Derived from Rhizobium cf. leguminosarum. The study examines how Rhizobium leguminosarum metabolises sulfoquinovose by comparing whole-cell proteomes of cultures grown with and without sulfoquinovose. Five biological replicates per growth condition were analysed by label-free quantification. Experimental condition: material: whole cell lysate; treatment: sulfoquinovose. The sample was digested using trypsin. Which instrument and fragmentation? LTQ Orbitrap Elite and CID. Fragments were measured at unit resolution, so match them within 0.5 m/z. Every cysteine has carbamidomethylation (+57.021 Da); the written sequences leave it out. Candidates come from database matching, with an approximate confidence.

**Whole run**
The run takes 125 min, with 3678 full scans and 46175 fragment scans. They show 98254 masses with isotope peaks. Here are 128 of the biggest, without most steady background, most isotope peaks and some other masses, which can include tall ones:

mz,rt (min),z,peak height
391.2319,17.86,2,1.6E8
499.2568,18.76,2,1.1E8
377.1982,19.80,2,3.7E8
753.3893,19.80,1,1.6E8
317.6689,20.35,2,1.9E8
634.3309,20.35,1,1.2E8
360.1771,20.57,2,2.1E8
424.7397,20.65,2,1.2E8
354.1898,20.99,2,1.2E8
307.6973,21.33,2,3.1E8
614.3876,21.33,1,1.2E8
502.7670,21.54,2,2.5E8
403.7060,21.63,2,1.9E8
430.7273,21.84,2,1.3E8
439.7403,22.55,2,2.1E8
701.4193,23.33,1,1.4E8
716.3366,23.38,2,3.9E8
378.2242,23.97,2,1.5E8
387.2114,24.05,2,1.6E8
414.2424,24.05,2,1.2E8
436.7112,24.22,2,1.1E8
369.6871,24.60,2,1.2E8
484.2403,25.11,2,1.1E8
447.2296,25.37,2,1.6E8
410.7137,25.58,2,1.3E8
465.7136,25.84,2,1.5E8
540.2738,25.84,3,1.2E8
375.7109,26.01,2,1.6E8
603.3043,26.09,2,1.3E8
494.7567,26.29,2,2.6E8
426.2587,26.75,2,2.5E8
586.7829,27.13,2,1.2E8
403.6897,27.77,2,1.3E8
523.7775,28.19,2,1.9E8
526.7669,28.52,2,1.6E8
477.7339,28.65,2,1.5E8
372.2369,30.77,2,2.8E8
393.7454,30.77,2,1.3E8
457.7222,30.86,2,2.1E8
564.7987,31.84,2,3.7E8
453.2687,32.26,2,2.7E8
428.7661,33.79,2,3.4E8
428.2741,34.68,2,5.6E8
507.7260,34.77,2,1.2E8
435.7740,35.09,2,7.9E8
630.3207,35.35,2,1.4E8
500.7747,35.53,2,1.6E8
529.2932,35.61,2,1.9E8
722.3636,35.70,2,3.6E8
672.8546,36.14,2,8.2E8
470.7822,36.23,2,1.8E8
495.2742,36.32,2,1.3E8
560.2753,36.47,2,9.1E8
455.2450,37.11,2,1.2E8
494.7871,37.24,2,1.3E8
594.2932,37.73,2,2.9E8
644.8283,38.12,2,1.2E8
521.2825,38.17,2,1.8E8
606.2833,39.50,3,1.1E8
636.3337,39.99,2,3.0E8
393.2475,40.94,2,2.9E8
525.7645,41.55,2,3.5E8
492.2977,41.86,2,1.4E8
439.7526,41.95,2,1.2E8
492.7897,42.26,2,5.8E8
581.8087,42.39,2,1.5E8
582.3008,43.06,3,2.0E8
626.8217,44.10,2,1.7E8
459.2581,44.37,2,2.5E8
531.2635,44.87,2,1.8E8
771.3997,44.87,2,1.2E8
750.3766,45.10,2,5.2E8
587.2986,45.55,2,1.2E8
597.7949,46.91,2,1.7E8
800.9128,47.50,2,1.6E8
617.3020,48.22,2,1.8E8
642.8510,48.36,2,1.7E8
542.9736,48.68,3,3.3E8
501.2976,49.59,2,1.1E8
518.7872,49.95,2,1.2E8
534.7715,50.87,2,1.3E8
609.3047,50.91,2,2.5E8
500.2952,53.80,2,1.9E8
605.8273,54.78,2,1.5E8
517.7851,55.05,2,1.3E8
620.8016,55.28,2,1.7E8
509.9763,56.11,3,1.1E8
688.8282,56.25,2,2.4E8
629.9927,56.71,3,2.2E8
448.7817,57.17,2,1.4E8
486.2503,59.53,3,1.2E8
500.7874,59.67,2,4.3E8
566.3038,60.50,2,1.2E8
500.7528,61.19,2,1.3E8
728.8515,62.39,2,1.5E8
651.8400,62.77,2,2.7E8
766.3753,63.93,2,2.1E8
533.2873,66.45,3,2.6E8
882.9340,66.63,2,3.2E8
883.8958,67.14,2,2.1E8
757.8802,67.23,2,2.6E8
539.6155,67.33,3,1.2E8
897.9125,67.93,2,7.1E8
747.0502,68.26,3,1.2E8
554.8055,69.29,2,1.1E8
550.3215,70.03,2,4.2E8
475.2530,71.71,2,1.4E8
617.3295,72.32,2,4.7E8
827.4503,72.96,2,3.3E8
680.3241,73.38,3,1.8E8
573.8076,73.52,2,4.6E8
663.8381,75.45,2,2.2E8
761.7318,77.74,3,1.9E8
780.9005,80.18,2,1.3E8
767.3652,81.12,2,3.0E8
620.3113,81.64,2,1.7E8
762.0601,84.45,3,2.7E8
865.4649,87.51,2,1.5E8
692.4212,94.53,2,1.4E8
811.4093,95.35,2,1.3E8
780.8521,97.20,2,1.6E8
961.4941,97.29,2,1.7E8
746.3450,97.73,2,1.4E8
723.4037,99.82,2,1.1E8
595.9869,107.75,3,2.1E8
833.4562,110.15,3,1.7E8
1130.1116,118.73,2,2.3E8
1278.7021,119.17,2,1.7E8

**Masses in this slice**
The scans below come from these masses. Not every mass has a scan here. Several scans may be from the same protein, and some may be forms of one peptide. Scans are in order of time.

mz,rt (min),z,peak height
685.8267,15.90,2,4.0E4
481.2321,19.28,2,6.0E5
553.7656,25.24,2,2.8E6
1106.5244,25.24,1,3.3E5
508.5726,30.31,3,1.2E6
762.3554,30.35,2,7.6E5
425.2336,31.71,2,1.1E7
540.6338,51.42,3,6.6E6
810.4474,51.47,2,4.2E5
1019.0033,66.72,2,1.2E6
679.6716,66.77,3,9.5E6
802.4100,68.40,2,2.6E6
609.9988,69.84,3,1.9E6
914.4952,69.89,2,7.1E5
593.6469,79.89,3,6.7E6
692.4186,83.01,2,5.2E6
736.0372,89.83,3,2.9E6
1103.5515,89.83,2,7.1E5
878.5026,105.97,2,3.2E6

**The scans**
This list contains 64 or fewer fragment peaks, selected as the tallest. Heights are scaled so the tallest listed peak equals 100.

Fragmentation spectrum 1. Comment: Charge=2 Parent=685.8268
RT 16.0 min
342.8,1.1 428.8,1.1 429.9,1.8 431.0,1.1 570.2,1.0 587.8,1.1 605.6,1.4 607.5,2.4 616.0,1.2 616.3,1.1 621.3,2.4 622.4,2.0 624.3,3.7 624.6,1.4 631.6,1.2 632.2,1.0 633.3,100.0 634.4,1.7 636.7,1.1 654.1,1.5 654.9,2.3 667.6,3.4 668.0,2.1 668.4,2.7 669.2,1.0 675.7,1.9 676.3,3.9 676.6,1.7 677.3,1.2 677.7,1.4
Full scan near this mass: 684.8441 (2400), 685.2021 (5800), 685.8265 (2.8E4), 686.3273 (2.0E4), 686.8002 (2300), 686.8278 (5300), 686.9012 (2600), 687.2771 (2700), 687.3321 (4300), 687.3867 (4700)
Interpreted peaks: no assignments
Peptide candidates: no reliable match

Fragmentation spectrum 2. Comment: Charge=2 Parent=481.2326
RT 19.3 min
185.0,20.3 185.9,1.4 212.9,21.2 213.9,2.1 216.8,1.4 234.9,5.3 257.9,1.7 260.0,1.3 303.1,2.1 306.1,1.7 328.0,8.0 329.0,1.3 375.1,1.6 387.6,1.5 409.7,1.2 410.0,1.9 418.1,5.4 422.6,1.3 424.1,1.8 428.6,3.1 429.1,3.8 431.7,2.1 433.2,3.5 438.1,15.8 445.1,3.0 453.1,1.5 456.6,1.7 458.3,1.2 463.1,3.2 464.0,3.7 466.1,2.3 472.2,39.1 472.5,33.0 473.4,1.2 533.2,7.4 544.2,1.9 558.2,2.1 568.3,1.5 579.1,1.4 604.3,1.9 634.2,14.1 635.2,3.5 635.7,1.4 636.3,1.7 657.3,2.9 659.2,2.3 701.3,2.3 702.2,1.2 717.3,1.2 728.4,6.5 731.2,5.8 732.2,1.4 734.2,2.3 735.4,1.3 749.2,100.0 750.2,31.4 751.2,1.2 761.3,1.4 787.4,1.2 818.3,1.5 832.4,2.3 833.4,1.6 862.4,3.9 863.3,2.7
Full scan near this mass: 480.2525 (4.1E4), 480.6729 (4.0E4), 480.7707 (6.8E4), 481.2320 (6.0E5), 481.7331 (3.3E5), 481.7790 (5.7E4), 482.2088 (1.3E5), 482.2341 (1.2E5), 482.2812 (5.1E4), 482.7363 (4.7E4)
Interpreted peaks: 185.0 a2 | 212.9 b2 | 303.1 y3 | 328.0 b3 | 418.1 y4 | 429.1 b4 | 431.7 y8²⁺ | 472.2 precursor-H2O²⁺ | 533.2 y5 | 634.2 y6 | 635.2 y6+i | 659.2 b6 | 731.2 y7-H2O | 749.2 y7 | 750.2 y7+i | 862.4 y8 | 863.3 y8+i
Peptide candidates:
1) VLDTDDGAR (99%)

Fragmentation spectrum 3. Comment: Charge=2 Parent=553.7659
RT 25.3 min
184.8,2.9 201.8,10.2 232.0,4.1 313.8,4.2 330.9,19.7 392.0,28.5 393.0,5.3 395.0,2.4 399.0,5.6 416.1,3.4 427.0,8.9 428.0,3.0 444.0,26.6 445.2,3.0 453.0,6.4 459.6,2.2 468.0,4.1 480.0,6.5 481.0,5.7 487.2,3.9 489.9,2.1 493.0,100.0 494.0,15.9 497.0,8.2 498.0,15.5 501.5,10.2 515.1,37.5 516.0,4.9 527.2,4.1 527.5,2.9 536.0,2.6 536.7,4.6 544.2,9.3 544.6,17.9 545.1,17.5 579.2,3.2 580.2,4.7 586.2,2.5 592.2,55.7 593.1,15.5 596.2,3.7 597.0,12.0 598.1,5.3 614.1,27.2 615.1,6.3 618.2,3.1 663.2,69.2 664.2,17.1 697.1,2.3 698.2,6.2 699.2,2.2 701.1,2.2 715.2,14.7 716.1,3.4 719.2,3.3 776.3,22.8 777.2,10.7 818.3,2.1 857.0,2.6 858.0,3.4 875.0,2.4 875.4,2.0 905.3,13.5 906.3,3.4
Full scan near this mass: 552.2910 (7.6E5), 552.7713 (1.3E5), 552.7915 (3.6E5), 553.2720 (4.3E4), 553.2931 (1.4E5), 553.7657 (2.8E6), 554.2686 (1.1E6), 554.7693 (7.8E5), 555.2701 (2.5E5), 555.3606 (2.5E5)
Interpreted peaks: 184.8 b2-NH3 | 201.8 b2 | 232.0 y2 | 330.9 b3 | 392.0 y3 | 393.0 y3+i | 416.1 a4 | 427.0 b4-NH3 | 428.0 b4-NH3+i | 444.0 b4 | 445.2 b4+i | 453.0 y8²⁺ | 493.0 y4 | 494.0 y4+i | 497.0 b5-H2O | 498.0 b5-NH3 | 515.1 b5 | 516.0 b5+i | 544.6 precursor-H2O²⁺ | 592.2 y5 | 593.1 y5+i | 596.2 b6-H2O | 597.0 b6-NH3 | 598.1 b6-NH3+i | 614.1 b6 | 615.1 b6+i | 663.2 y6 | 664.2 y6+i | 697.1 b7-H2O | 698.2 b7-NH3 | 699.2 b7-NH3+i | 715.2 b7 | 716.1 b7+i | 776.3 y7 | 777.2 y7+i | 875.4 b8 | 905.3 y8 | 906.3 y8+i
Peptide candidates:
1) SNELAVTCGR (99%)

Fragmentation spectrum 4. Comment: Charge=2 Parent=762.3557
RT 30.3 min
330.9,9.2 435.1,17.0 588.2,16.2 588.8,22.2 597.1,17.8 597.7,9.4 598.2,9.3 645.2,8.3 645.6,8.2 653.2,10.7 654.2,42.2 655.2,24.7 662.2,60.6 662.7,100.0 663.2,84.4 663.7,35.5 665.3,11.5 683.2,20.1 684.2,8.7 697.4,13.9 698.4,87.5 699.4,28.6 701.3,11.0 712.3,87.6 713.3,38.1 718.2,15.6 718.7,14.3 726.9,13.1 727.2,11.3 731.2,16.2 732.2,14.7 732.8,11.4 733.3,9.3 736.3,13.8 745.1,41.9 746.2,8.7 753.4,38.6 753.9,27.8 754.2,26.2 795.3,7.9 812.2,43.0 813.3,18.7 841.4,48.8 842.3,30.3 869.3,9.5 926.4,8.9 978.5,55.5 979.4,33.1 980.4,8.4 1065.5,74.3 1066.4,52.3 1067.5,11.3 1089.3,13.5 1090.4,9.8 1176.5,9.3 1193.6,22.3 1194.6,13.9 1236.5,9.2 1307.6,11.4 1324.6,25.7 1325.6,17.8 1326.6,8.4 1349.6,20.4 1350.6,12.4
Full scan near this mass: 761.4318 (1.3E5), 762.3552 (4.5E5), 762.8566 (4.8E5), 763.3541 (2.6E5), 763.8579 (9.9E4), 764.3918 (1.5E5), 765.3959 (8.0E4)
Interpreted peaks: 435.1 y3 | 662.7 y11²⁺ | 665.3 b6-H2O | 683.2 b6 | 684.2 b6+i | 712.3 y6 | 713.3 y6+i | 726.9 y12²⁺ | 753.4 precursor-H2O²⁺ | 795.3 b7-NH3 | 812.2 b7 | 813.3 b7+i | 841.4 y7 | 842.3 y7+i | 869.3 b8 | 926.4 b9 | 978.5 y8 | 979.4 y8+i | 1065.5 y9 | 1066.4 y9+i | 1089.3 b10 | 1090.4 b10+i | 1176.5 y10-NH3 | 1193.6 y10 | 1194.6 y10+i | 1236.5 b11 | 1307.6 y11-NH3 | 1324.6 y11 | 1325.6 y11+i | 1349.6 b12 | 1350.6 b12+i
Peptide candidates:
1) AQMQSHEGGYFIR (99%)

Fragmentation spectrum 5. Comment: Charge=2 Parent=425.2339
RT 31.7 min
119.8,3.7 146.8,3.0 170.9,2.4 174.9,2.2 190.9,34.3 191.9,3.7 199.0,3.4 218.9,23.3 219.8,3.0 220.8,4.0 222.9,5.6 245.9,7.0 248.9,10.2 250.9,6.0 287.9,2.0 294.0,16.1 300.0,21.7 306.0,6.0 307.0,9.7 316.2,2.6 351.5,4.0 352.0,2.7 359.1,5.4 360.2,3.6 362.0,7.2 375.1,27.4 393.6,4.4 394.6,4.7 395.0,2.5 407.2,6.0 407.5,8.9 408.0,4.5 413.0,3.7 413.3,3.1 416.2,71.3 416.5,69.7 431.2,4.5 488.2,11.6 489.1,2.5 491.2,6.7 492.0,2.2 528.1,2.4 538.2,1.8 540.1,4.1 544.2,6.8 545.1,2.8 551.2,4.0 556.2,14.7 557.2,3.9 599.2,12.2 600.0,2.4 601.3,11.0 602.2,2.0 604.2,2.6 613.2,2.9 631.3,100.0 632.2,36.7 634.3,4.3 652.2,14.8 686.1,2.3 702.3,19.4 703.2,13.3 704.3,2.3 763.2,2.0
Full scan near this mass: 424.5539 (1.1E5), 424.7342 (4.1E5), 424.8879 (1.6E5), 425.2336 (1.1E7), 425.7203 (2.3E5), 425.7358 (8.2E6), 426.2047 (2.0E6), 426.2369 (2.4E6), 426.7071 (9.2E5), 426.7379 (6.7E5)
Interpreted peaks: 190.9 a2 | 218.9 b2 | 287.9 b3-H2O | 294.0 y2 | 306.0 b3 | 416.2 precursor-H2O²⁺ | 431.2 y3 | 538.2 b5-H2O | 544.2 y4 | 545.1 y4+i | 556.2 b5 | 557.2 b5+i | 613.2 y5-H2O | 631.3 y5 | 632.2 y5+i | 702.3 y6
Peptide candidates:
1) FASLHFK (99%)

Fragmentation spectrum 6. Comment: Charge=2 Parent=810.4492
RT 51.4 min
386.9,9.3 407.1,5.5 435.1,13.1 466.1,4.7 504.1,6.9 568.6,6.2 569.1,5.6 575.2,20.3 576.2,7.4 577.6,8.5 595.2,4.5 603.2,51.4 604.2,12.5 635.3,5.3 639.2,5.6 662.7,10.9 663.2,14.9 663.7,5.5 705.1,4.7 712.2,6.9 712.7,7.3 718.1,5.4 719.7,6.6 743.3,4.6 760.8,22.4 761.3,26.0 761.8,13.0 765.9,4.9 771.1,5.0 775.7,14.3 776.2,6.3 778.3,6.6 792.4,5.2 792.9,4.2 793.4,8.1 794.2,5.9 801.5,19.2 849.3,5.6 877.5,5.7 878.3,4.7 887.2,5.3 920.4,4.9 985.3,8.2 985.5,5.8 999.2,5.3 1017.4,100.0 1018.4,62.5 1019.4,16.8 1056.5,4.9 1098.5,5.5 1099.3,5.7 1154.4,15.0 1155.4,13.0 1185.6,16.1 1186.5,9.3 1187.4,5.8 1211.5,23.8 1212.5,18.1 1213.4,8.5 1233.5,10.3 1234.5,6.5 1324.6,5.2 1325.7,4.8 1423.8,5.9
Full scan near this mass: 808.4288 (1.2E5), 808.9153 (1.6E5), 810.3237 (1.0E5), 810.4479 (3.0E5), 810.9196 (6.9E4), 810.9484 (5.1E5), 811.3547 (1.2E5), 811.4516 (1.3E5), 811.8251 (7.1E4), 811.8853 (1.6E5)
Interpreted peaks: 435.1 y3 | 466.1 b5 | 575.2 a6 | 577.6 y10²⁺ | 603.2 b6 | 604.2 b6+i | 663.2 y12²⁺ | 743.3 a8 | 760.8 y14²⁺ | 778.3 y6 | 801.5 precursor-H2O²⁺ | 849.3 y7 | 920.4 y8 | 1017.4 y9 | 1018.4 y9+i | 1056.5 b11 | 1154.4 y10 | 1155.4 y10+i | 1185.6 b12 | 1186.5 b12+i | 1211.5 y11 | 1212.5 y11+i | 1324.6 y12 | 1325.7 y12+i | 1423.8 y13
Peptide candidates:
1) VPVLGHPAATLEPYR (99%)

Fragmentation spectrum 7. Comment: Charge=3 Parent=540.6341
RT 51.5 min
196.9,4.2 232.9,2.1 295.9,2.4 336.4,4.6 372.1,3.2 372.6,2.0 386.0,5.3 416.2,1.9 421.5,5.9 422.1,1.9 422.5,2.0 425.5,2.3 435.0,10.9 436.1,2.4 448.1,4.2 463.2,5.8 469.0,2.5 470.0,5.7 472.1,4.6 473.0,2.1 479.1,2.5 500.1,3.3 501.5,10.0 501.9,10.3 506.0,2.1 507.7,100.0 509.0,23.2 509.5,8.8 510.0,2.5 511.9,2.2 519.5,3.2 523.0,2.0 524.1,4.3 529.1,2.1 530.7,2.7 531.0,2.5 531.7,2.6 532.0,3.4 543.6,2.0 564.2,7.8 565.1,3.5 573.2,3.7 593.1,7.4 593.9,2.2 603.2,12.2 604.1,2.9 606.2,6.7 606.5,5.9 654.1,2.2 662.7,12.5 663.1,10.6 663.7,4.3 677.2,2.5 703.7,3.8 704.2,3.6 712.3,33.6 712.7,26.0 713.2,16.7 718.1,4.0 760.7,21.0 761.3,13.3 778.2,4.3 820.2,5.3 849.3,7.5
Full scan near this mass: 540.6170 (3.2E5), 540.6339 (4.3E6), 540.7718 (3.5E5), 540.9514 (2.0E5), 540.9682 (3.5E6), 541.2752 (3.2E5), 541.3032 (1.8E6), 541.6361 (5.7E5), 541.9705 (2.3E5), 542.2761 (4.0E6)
Same neutral mass as scan 6, in a different charge state and at about the same time. Shared peaks include scan 6's b6, y3, y6, y7, y12²⁺ and y14²⁺.
Interpreted peaks: 196.9 b2 | 435.0 y3 | 436.1 y3+i | 507.7 y14³⁺ | 509.0 y9²⁺ | 564.2 y4 | 565.1 y4+i | 603.2 b6 | 604.1 b6+i | 662.7 y12²⁺ | 677.2 y5 | 712.3 y13²⁺ | 760.7 y14²⁺ | 778.2 y6 | 849.3 y7
Peptide candidates:
1) VPVLGHPAATLEPYR (99%)

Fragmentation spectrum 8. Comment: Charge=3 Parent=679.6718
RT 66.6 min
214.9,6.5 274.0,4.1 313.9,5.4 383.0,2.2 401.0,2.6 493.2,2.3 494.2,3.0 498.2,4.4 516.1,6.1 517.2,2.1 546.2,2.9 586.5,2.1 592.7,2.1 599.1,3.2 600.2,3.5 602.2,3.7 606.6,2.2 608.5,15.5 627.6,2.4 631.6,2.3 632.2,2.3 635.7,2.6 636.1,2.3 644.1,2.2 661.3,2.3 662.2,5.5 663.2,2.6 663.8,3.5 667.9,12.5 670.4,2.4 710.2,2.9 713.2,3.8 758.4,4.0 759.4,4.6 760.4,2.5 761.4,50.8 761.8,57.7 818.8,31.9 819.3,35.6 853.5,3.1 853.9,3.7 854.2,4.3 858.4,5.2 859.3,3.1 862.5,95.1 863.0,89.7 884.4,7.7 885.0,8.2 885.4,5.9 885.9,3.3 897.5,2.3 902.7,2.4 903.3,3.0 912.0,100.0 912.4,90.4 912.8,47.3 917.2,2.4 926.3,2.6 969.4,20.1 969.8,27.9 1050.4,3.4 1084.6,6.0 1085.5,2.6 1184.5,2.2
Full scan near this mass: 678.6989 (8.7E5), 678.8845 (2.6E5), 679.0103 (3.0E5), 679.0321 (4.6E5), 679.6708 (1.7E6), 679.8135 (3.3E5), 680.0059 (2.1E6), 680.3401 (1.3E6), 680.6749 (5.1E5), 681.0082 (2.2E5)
Interpreted peaks: 214.9 b2 | 313.9 b3 | 383.0 b4-H2O | 401.0 b4 | 608.5 y17³⁺ | 635.7 b12²⁺ | 761.4 y14²⁺ or b14²⁺ | 819.3 y15²⁺ | 854.2 b9 | 862.5 y16²⁺ | 912.0 y17²⁺ | 969.8 y18²⁺
Peptide candidates:
1) VDVSDPVAAWTEHNANLAK (99%)

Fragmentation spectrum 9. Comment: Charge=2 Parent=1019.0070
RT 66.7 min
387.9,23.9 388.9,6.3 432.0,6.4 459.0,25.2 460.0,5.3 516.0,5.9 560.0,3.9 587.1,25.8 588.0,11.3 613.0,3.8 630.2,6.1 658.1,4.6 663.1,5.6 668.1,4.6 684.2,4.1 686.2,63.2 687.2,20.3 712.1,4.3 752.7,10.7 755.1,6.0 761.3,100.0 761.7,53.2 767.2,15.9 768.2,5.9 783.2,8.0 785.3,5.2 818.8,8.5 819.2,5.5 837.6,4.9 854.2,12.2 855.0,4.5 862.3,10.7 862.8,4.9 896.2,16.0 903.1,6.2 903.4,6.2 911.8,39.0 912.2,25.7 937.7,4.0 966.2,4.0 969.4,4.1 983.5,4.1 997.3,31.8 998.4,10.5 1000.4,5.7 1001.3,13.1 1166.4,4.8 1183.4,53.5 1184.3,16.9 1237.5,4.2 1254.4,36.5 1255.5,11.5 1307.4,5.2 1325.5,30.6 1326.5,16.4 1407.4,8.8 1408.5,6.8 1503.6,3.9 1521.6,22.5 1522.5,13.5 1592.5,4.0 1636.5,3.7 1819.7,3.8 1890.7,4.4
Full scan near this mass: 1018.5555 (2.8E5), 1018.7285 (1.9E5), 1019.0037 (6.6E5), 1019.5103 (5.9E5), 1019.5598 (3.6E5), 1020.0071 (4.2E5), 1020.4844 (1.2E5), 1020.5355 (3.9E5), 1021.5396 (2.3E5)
Same neutral mass as scan 8, at another charge and at about the same time. The peaks in common include scan 8's b9, y16²⁺, y17²⁺ and y18²⁺.
Interpreted peaks: 516.0 b5 | 613.0 b6 | 630.2 y6 | 663.1 y12²⁺ | 684.2 a7 | 712.1 b7 | 755.1 a8 | 761.3 y14²⁺ or b14²⁺ | 767.2 y7 | 768.2 y7+i | 783.2 b8 | 818.8 y15²⁺ | 854.2 b9 | 855.0 b9+i | 862.3 y16²⁺ | 896.2 y8 | 911.8 y17²⁺ | 969.4 y18²⁺ | 997.3 y9 | 998.4 y9+i | 1166.4 y10-NH3 | 1183.4 y10 | 1184.3 y10+i | 1237.5 y11-NH3 | 1254.4 y11 | 1255.5 y11+i | 1307.4 y12-H2O | 1325.5 y12 | 1326.5 y12+i | 1407.4 b13 | 1408.5 b13+i | 1521.6 y14 | 1522.5 y14+i | 1592.5 b15 | 1636.5 y15 | 1819.7 b17 | 1890.7 b18
Peptide candidates:
1) VDVSDPVAAWTEHNANLAK (99%)

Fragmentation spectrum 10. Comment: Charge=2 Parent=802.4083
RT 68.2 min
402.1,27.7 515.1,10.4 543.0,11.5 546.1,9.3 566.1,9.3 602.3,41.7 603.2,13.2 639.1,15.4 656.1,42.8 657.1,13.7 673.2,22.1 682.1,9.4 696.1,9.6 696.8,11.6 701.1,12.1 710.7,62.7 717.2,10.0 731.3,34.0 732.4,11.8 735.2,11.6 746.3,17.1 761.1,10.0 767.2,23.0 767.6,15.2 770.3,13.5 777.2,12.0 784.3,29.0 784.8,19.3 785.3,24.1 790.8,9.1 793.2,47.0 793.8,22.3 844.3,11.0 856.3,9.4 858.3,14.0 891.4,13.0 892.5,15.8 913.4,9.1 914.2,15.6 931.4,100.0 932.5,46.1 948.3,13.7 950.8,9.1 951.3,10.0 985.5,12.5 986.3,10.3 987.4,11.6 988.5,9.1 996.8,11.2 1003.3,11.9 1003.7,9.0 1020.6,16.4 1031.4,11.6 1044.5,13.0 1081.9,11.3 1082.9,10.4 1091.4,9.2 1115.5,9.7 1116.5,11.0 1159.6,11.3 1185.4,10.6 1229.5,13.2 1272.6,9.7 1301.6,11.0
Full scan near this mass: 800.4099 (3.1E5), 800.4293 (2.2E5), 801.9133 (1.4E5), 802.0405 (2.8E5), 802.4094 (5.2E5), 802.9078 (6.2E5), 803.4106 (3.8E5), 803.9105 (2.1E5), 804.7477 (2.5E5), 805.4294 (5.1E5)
Interpreted peaks: 402.1 y3 | 515.1 y4 | 602.3 y5 | 603.2 y5+i | 656.1 b6-NH3 | 657.1 b6-NH3+i | 673.2 b6 | 731.3 y6 | 732.4 y6+i | 793.2 precursor-H2O²⁺ | 844.3 y7 | 856.3 b8-NH3 | 913.4 y8-H2O | 931.4 y8 | 932.5 y8+i | 1044.5 y9 | 1185.4 b11-NH3 | 1272.6 y11 | 1301.6 b12
Peptide candidates:
1) MAENNISLESIVQR (99%)

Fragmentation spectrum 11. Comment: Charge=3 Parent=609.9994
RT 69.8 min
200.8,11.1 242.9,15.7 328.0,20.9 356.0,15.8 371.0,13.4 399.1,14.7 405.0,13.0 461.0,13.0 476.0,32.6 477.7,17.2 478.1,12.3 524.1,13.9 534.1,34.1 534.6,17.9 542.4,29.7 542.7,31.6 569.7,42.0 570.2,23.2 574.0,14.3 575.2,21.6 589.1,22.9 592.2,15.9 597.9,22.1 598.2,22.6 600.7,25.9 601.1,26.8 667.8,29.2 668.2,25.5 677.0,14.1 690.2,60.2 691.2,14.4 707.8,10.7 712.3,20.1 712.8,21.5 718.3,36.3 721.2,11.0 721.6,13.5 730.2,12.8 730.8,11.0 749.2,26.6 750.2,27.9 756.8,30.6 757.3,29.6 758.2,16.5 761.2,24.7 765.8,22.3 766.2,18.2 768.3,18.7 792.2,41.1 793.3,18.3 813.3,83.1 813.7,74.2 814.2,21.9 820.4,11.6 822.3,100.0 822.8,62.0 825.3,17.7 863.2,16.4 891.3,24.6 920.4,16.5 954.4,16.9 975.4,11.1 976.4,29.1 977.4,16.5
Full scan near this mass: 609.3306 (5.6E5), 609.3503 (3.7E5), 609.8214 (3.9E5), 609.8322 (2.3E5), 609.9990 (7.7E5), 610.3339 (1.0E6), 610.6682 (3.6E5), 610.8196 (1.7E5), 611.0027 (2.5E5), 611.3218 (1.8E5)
Interpreted peaks: 405.0 y3 | 476.0 y4 | 477.7 b9²⁺ | 534.1 b10²⁺ | 569.7 b11²⁺ | 589.1 y5 | 677.0 b13²⁺ | 690.2 y6 | 691.2 y6+i | 712.3 b14²⁺ | 730.2 y13²⁺ | 761.2 y7 | 765.8 y14²⁺ | 822.3 y15²⁺ | 825.3 b8 | 954.4 b9
Peptide candidates:
1) ALLAYHGVELATIAEEK (99%)

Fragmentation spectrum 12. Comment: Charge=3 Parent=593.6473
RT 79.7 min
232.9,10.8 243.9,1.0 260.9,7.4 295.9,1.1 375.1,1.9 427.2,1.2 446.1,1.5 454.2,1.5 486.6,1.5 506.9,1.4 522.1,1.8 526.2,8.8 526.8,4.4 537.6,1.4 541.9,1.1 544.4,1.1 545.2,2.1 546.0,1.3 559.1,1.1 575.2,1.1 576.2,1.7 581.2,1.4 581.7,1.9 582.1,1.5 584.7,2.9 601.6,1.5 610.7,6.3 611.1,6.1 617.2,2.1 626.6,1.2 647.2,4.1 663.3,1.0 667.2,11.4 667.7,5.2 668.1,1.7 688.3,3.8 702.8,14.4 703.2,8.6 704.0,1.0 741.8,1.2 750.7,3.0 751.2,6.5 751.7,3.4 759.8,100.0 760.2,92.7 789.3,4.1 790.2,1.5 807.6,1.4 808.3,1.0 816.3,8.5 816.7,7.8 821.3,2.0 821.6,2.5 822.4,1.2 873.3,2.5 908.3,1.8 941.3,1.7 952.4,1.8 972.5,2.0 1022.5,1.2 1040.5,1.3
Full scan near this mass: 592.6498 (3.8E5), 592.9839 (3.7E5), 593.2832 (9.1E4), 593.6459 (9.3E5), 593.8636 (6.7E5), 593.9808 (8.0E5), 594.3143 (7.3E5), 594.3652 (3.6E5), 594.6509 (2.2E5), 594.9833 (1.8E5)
Interpreted peaks: no assignments
Peptide candidates: unassigned

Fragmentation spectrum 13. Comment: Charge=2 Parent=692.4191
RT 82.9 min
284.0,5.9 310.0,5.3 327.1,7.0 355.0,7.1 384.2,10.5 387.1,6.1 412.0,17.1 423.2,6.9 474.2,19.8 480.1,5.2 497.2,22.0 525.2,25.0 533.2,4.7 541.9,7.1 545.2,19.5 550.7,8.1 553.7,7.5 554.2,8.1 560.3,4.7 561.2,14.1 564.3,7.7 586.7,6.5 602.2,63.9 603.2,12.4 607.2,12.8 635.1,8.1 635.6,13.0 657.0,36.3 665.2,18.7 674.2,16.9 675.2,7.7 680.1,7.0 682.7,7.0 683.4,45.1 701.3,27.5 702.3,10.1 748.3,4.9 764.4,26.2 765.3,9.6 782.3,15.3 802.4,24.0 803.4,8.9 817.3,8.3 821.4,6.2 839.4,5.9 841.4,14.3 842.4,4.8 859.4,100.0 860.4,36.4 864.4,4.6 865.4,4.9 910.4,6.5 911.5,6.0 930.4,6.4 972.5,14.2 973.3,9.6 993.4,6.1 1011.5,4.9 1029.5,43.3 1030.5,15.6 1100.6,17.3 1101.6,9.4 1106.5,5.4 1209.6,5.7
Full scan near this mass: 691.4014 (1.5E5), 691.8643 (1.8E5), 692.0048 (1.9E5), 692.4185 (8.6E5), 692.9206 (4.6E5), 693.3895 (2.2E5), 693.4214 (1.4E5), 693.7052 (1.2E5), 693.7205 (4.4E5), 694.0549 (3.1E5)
Interpreted peaks: 284.0 b3 | 327.1 a4 | 355.0 b4 | 384.2 a5 | 387.1 y3 | 412.0 b5 | 474.2 y4 | 497.2 a6 | 525.2 b6 | 545.2 y5 | 550.7 y12²⁺ | 554.2 a7 | 564.3 b7-H2O | 602.2 y6 | 603.2 y6+i | 607.2 y13²⁺ | 665.2 b8-H2O | 683.4 precursor-H2O²⁺ | 701.3 y7 | 702.3 y7+i | 764.4 b9-H2O | 765.3 b9-H2O+i | 782.3 b9 | 802.4 y8 | 803.4 y8+i | 821.4 b10-H2O | 839.4 b10 | 841.4 y9-H2O | 859.4 y9 | 860.4 y9+i | 910.4 b11 | 972.5 y10 | 1011.5 y11-H2O | 1029.5 y11 | 1030.5 y11+i | 1100.6 y12 | 1101.6 y12+i | 1209.6 b14
Peptide candidates:
1) IGIAGLGTVGASLVR (99%)

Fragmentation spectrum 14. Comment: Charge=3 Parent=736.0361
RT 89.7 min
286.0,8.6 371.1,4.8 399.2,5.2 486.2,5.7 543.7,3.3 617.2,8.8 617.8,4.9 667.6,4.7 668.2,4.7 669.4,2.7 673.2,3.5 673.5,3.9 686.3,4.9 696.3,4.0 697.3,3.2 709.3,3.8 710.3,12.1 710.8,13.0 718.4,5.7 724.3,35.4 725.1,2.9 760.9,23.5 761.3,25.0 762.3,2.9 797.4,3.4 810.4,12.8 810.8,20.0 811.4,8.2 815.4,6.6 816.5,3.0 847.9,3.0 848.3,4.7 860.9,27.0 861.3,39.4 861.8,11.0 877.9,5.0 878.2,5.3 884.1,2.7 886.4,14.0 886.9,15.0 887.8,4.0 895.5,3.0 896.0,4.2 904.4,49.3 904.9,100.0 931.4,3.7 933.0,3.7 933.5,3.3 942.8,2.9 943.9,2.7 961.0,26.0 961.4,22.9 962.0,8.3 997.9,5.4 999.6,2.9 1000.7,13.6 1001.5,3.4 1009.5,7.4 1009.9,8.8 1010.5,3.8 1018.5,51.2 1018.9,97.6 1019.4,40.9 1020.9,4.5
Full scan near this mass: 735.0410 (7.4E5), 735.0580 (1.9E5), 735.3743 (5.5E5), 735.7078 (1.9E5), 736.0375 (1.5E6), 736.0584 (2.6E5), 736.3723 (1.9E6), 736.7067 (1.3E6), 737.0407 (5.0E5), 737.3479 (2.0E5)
Interpreted peaks: 286.0 b3 | 399.2 b4 | 486.2 b5 | 617.2 y10²⁺ | 686.3 b7 | 710.8 y11²⁺ | 718.4 y6 | 761.3 y12²⁺ | 797.4 y7-H2O | 810.8 y13²⁺ | 815.4 y7 | 816.5 y7+i | 861.3 y14²⁺ | 904.9 y15²⁺ | 961.0 y16²⁺ | 1018.9 y17²⁺
Peptide candidates:
1) GIDLSTVTWFDRPEELAEK (99%)

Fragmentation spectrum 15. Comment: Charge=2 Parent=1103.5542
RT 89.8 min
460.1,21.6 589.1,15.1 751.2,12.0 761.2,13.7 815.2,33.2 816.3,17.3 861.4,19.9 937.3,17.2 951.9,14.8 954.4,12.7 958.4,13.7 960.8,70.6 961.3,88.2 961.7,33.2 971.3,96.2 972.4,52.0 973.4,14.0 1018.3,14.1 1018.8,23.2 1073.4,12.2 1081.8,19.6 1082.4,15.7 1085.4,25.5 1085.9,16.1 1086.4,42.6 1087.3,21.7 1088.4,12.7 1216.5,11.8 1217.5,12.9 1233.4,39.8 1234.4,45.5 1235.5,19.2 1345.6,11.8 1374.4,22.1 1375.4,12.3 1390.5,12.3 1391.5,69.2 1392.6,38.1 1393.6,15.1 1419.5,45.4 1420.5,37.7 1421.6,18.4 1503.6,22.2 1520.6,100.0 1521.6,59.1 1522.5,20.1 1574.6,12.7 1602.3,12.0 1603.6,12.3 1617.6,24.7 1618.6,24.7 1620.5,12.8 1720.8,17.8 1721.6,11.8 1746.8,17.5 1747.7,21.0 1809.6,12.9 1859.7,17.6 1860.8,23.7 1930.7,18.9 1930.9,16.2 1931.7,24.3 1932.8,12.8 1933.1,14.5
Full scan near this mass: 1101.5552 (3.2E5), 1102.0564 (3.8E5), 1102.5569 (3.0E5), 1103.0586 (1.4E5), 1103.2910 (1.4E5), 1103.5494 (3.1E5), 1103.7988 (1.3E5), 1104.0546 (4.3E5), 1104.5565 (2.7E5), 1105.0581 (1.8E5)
Same neutral mass as scan 14, in a different charge state and at about the same time. The peaks in common include that scan's y7, y12²⁺, y16²⁺ and y17²⁺.
Interpreted peaks: 460.1 y4 | 589.1 y5 | 761.2 y12²⁺ | 815.2 y7 | 816.3 y7+i | 951.9 y16-H2O²⁺ | 954.4 y8-NH3 | 961.3 y16²⁺ | 971.3 y8 | 972.4 y8+i | 973.4 b9 | 1018.8 y17²⁺ | 1086.4 y9 | 1087.3 y9+i | 1216.5 y10-NH3 | 1217.5 b11-H2O | 1233.4 y10 | 1374.4 b12-NH3 | 1375.4 b12-NH3+i | 1391.5 b12 | 1392.6 b12+i | 1419.5 y11 | 1420.5 y11+i | 1503.6 y12-NH3 | 1520.6 y12 | 1521.6 y12+i | 1617.6 b14 | 1618.6 b14+i | 1720.8 y14 | 1746.8 b15 | 1747.7 b15+i | 1859.7 b16 | 1860.8 b16+i | 1930.7 b17
Peptide candidates:
1) GIDLSTVTWFDRPEELAEK (99%)

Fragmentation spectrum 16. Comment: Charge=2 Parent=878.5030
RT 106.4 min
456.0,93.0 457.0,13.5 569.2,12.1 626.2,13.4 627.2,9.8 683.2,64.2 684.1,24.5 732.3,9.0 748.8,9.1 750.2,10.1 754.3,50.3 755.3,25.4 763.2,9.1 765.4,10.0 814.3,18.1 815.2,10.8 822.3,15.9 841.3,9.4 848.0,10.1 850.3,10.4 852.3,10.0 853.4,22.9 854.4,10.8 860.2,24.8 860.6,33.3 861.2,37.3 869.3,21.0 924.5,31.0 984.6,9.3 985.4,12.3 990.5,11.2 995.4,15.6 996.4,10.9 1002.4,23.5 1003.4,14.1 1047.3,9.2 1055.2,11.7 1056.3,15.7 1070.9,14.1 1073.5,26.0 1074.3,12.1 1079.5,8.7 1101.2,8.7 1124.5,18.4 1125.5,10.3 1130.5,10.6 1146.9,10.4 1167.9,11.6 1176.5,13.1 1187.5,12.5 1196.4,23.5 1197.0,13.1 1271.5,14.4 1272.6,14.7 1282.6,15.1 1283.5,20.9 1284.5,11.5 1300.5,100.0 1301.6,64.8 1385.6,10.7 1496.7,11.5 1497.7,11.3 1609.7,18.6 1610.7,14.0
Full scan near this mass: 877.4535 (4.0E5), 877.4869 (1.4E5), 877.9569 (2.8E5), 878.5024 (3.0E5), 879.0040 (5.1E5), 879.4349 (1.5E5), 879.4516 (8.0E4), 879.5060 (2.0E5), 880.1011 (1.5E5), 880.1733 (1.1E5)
Interpreted peaks: 456.0 y4 | 457.0 y4+i | 569.2 y5 | 626.2 y6 | 683.2 y7 | 684.1 y7+i | 754.3 y8 | 755.3 y8+i | 814.3 b8-H2O | 853.4 y9 | 854.4 y9+i | 869.3 precursor-H2O²⁺ | 924.5 y10 | 985.4 b10-NH3 | 995.4 y11 | 996.4 y11+i | 1002.4 b10 | 1003.4 b10+i | 1056.3 b11-NH3 | 1073.5 b11 | 1124.5 y12 | 1125.5 y12+i | 1130.5 b12 | 1187.5 b13 | 1271.5 y13 | 1282.6 b14-H2O | 1283.5 b14-NH3 | 1284.5 b14-NH3+i | 1300.5 b14 | 1301.6 b14+i | 1385.6 y14 | 1496.7 b16 | 1497.7 b16+i | 1609.7 b17 | 1610.7 b17+i
Peptide candidates:
1) GSLLNFEAAVAGGIPVIK (99%)

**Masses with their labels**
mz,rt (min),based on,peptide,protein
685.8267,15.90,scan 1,unlabelled,-
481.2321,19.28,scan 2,VLDTDDGAR,a variant or close relative of Peptidase M29 (A0A179BFF3)
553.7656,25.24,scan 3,SNELAVTCGR,Homoserine dehydrogenase (A0A7K3V9G8)
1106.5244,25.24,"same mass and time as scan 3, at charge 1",SNELAVTCGR,Homoserine dehydrogenase (A0A7K3V9G8)
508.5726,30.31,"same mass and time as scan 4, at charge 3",AQMQSHEGGYFIR,Homoserine dehydrogenase (A0A7K3V9G8)
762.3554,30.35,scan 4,AQMQSHEGGYFIR,Homoserine dehydrogenase (A0A7K3V9G8)
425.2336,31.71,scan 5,FASLHFK,a variant or close relative of Peptidase M29 (A0A179BFF3)
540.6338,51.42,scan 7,VPVLGHPAATLEPYR,Homoserine dehydrogenase (A0A7K3V9G8)
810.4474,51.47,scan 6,VPVLGHPAATLEPYR,Homoserine dehydrogenase (A0A7K3V9G8)
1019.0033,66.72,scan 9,VDVSDPVAAWTEHNANLAK,a variant or close relative of Peptidase M29 (A0A179BFF3)
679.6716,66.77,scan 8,VDVSDPVAAWTEHNANLAK,a variant or close relative of Peptidase M29 (A0A179BFF3)
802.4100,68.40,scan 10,MAENNISLESIVQR,Homoserine dehydrogenase (A0A7K3V9G8)
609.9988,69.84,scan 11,ALLAYHGVELATIAEEK,Homoserine dehydrogenase (A0A7K3V9G8)
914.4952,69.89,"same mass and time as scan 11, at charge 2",ALLAYHGVELATIAEEK,Homoserine dehydrogenase (A0A7K3V9G8)
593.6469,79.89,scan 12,unlabelled,-
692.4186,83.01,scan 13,IGIAGLGTVGASLVR,Homoserine dehydrogenase (A0A7K3V9G8)
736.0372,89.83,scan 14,GIDLSTVTWFDRPEELAEK,Homoserine dehydrogenase (A0A7K3V9G8)
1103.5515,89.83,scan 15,GIDLSTVTWFDRPEELAEK,Homoserine dehydrogenase (A0A7K3V9G8)
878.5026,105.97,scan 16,GSLLNFEAAVAGGIPVIK,Homoserine dehydrogenase (A0A7K3V9G8)

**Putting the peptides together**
- Scans 2, 5, 8 and 9: 3 peptides of Peptidase M29 (A4U53_30925, A0A179BFF3, Rhizobium leguminosarum) or of its close relatives.
- Scans 3, 4, 6, 7, 10, 11, 13, 14, 15 and 16: 8 peptides of Homoserine dehydrogenase (GR257_00940, A0A7K3V9G8, Rhizobium leguminosarum). These scans cover residues 7-21, 27-36, 53-71, 108-142, 329-343, 345-357 and 374-387 of its 441 residues.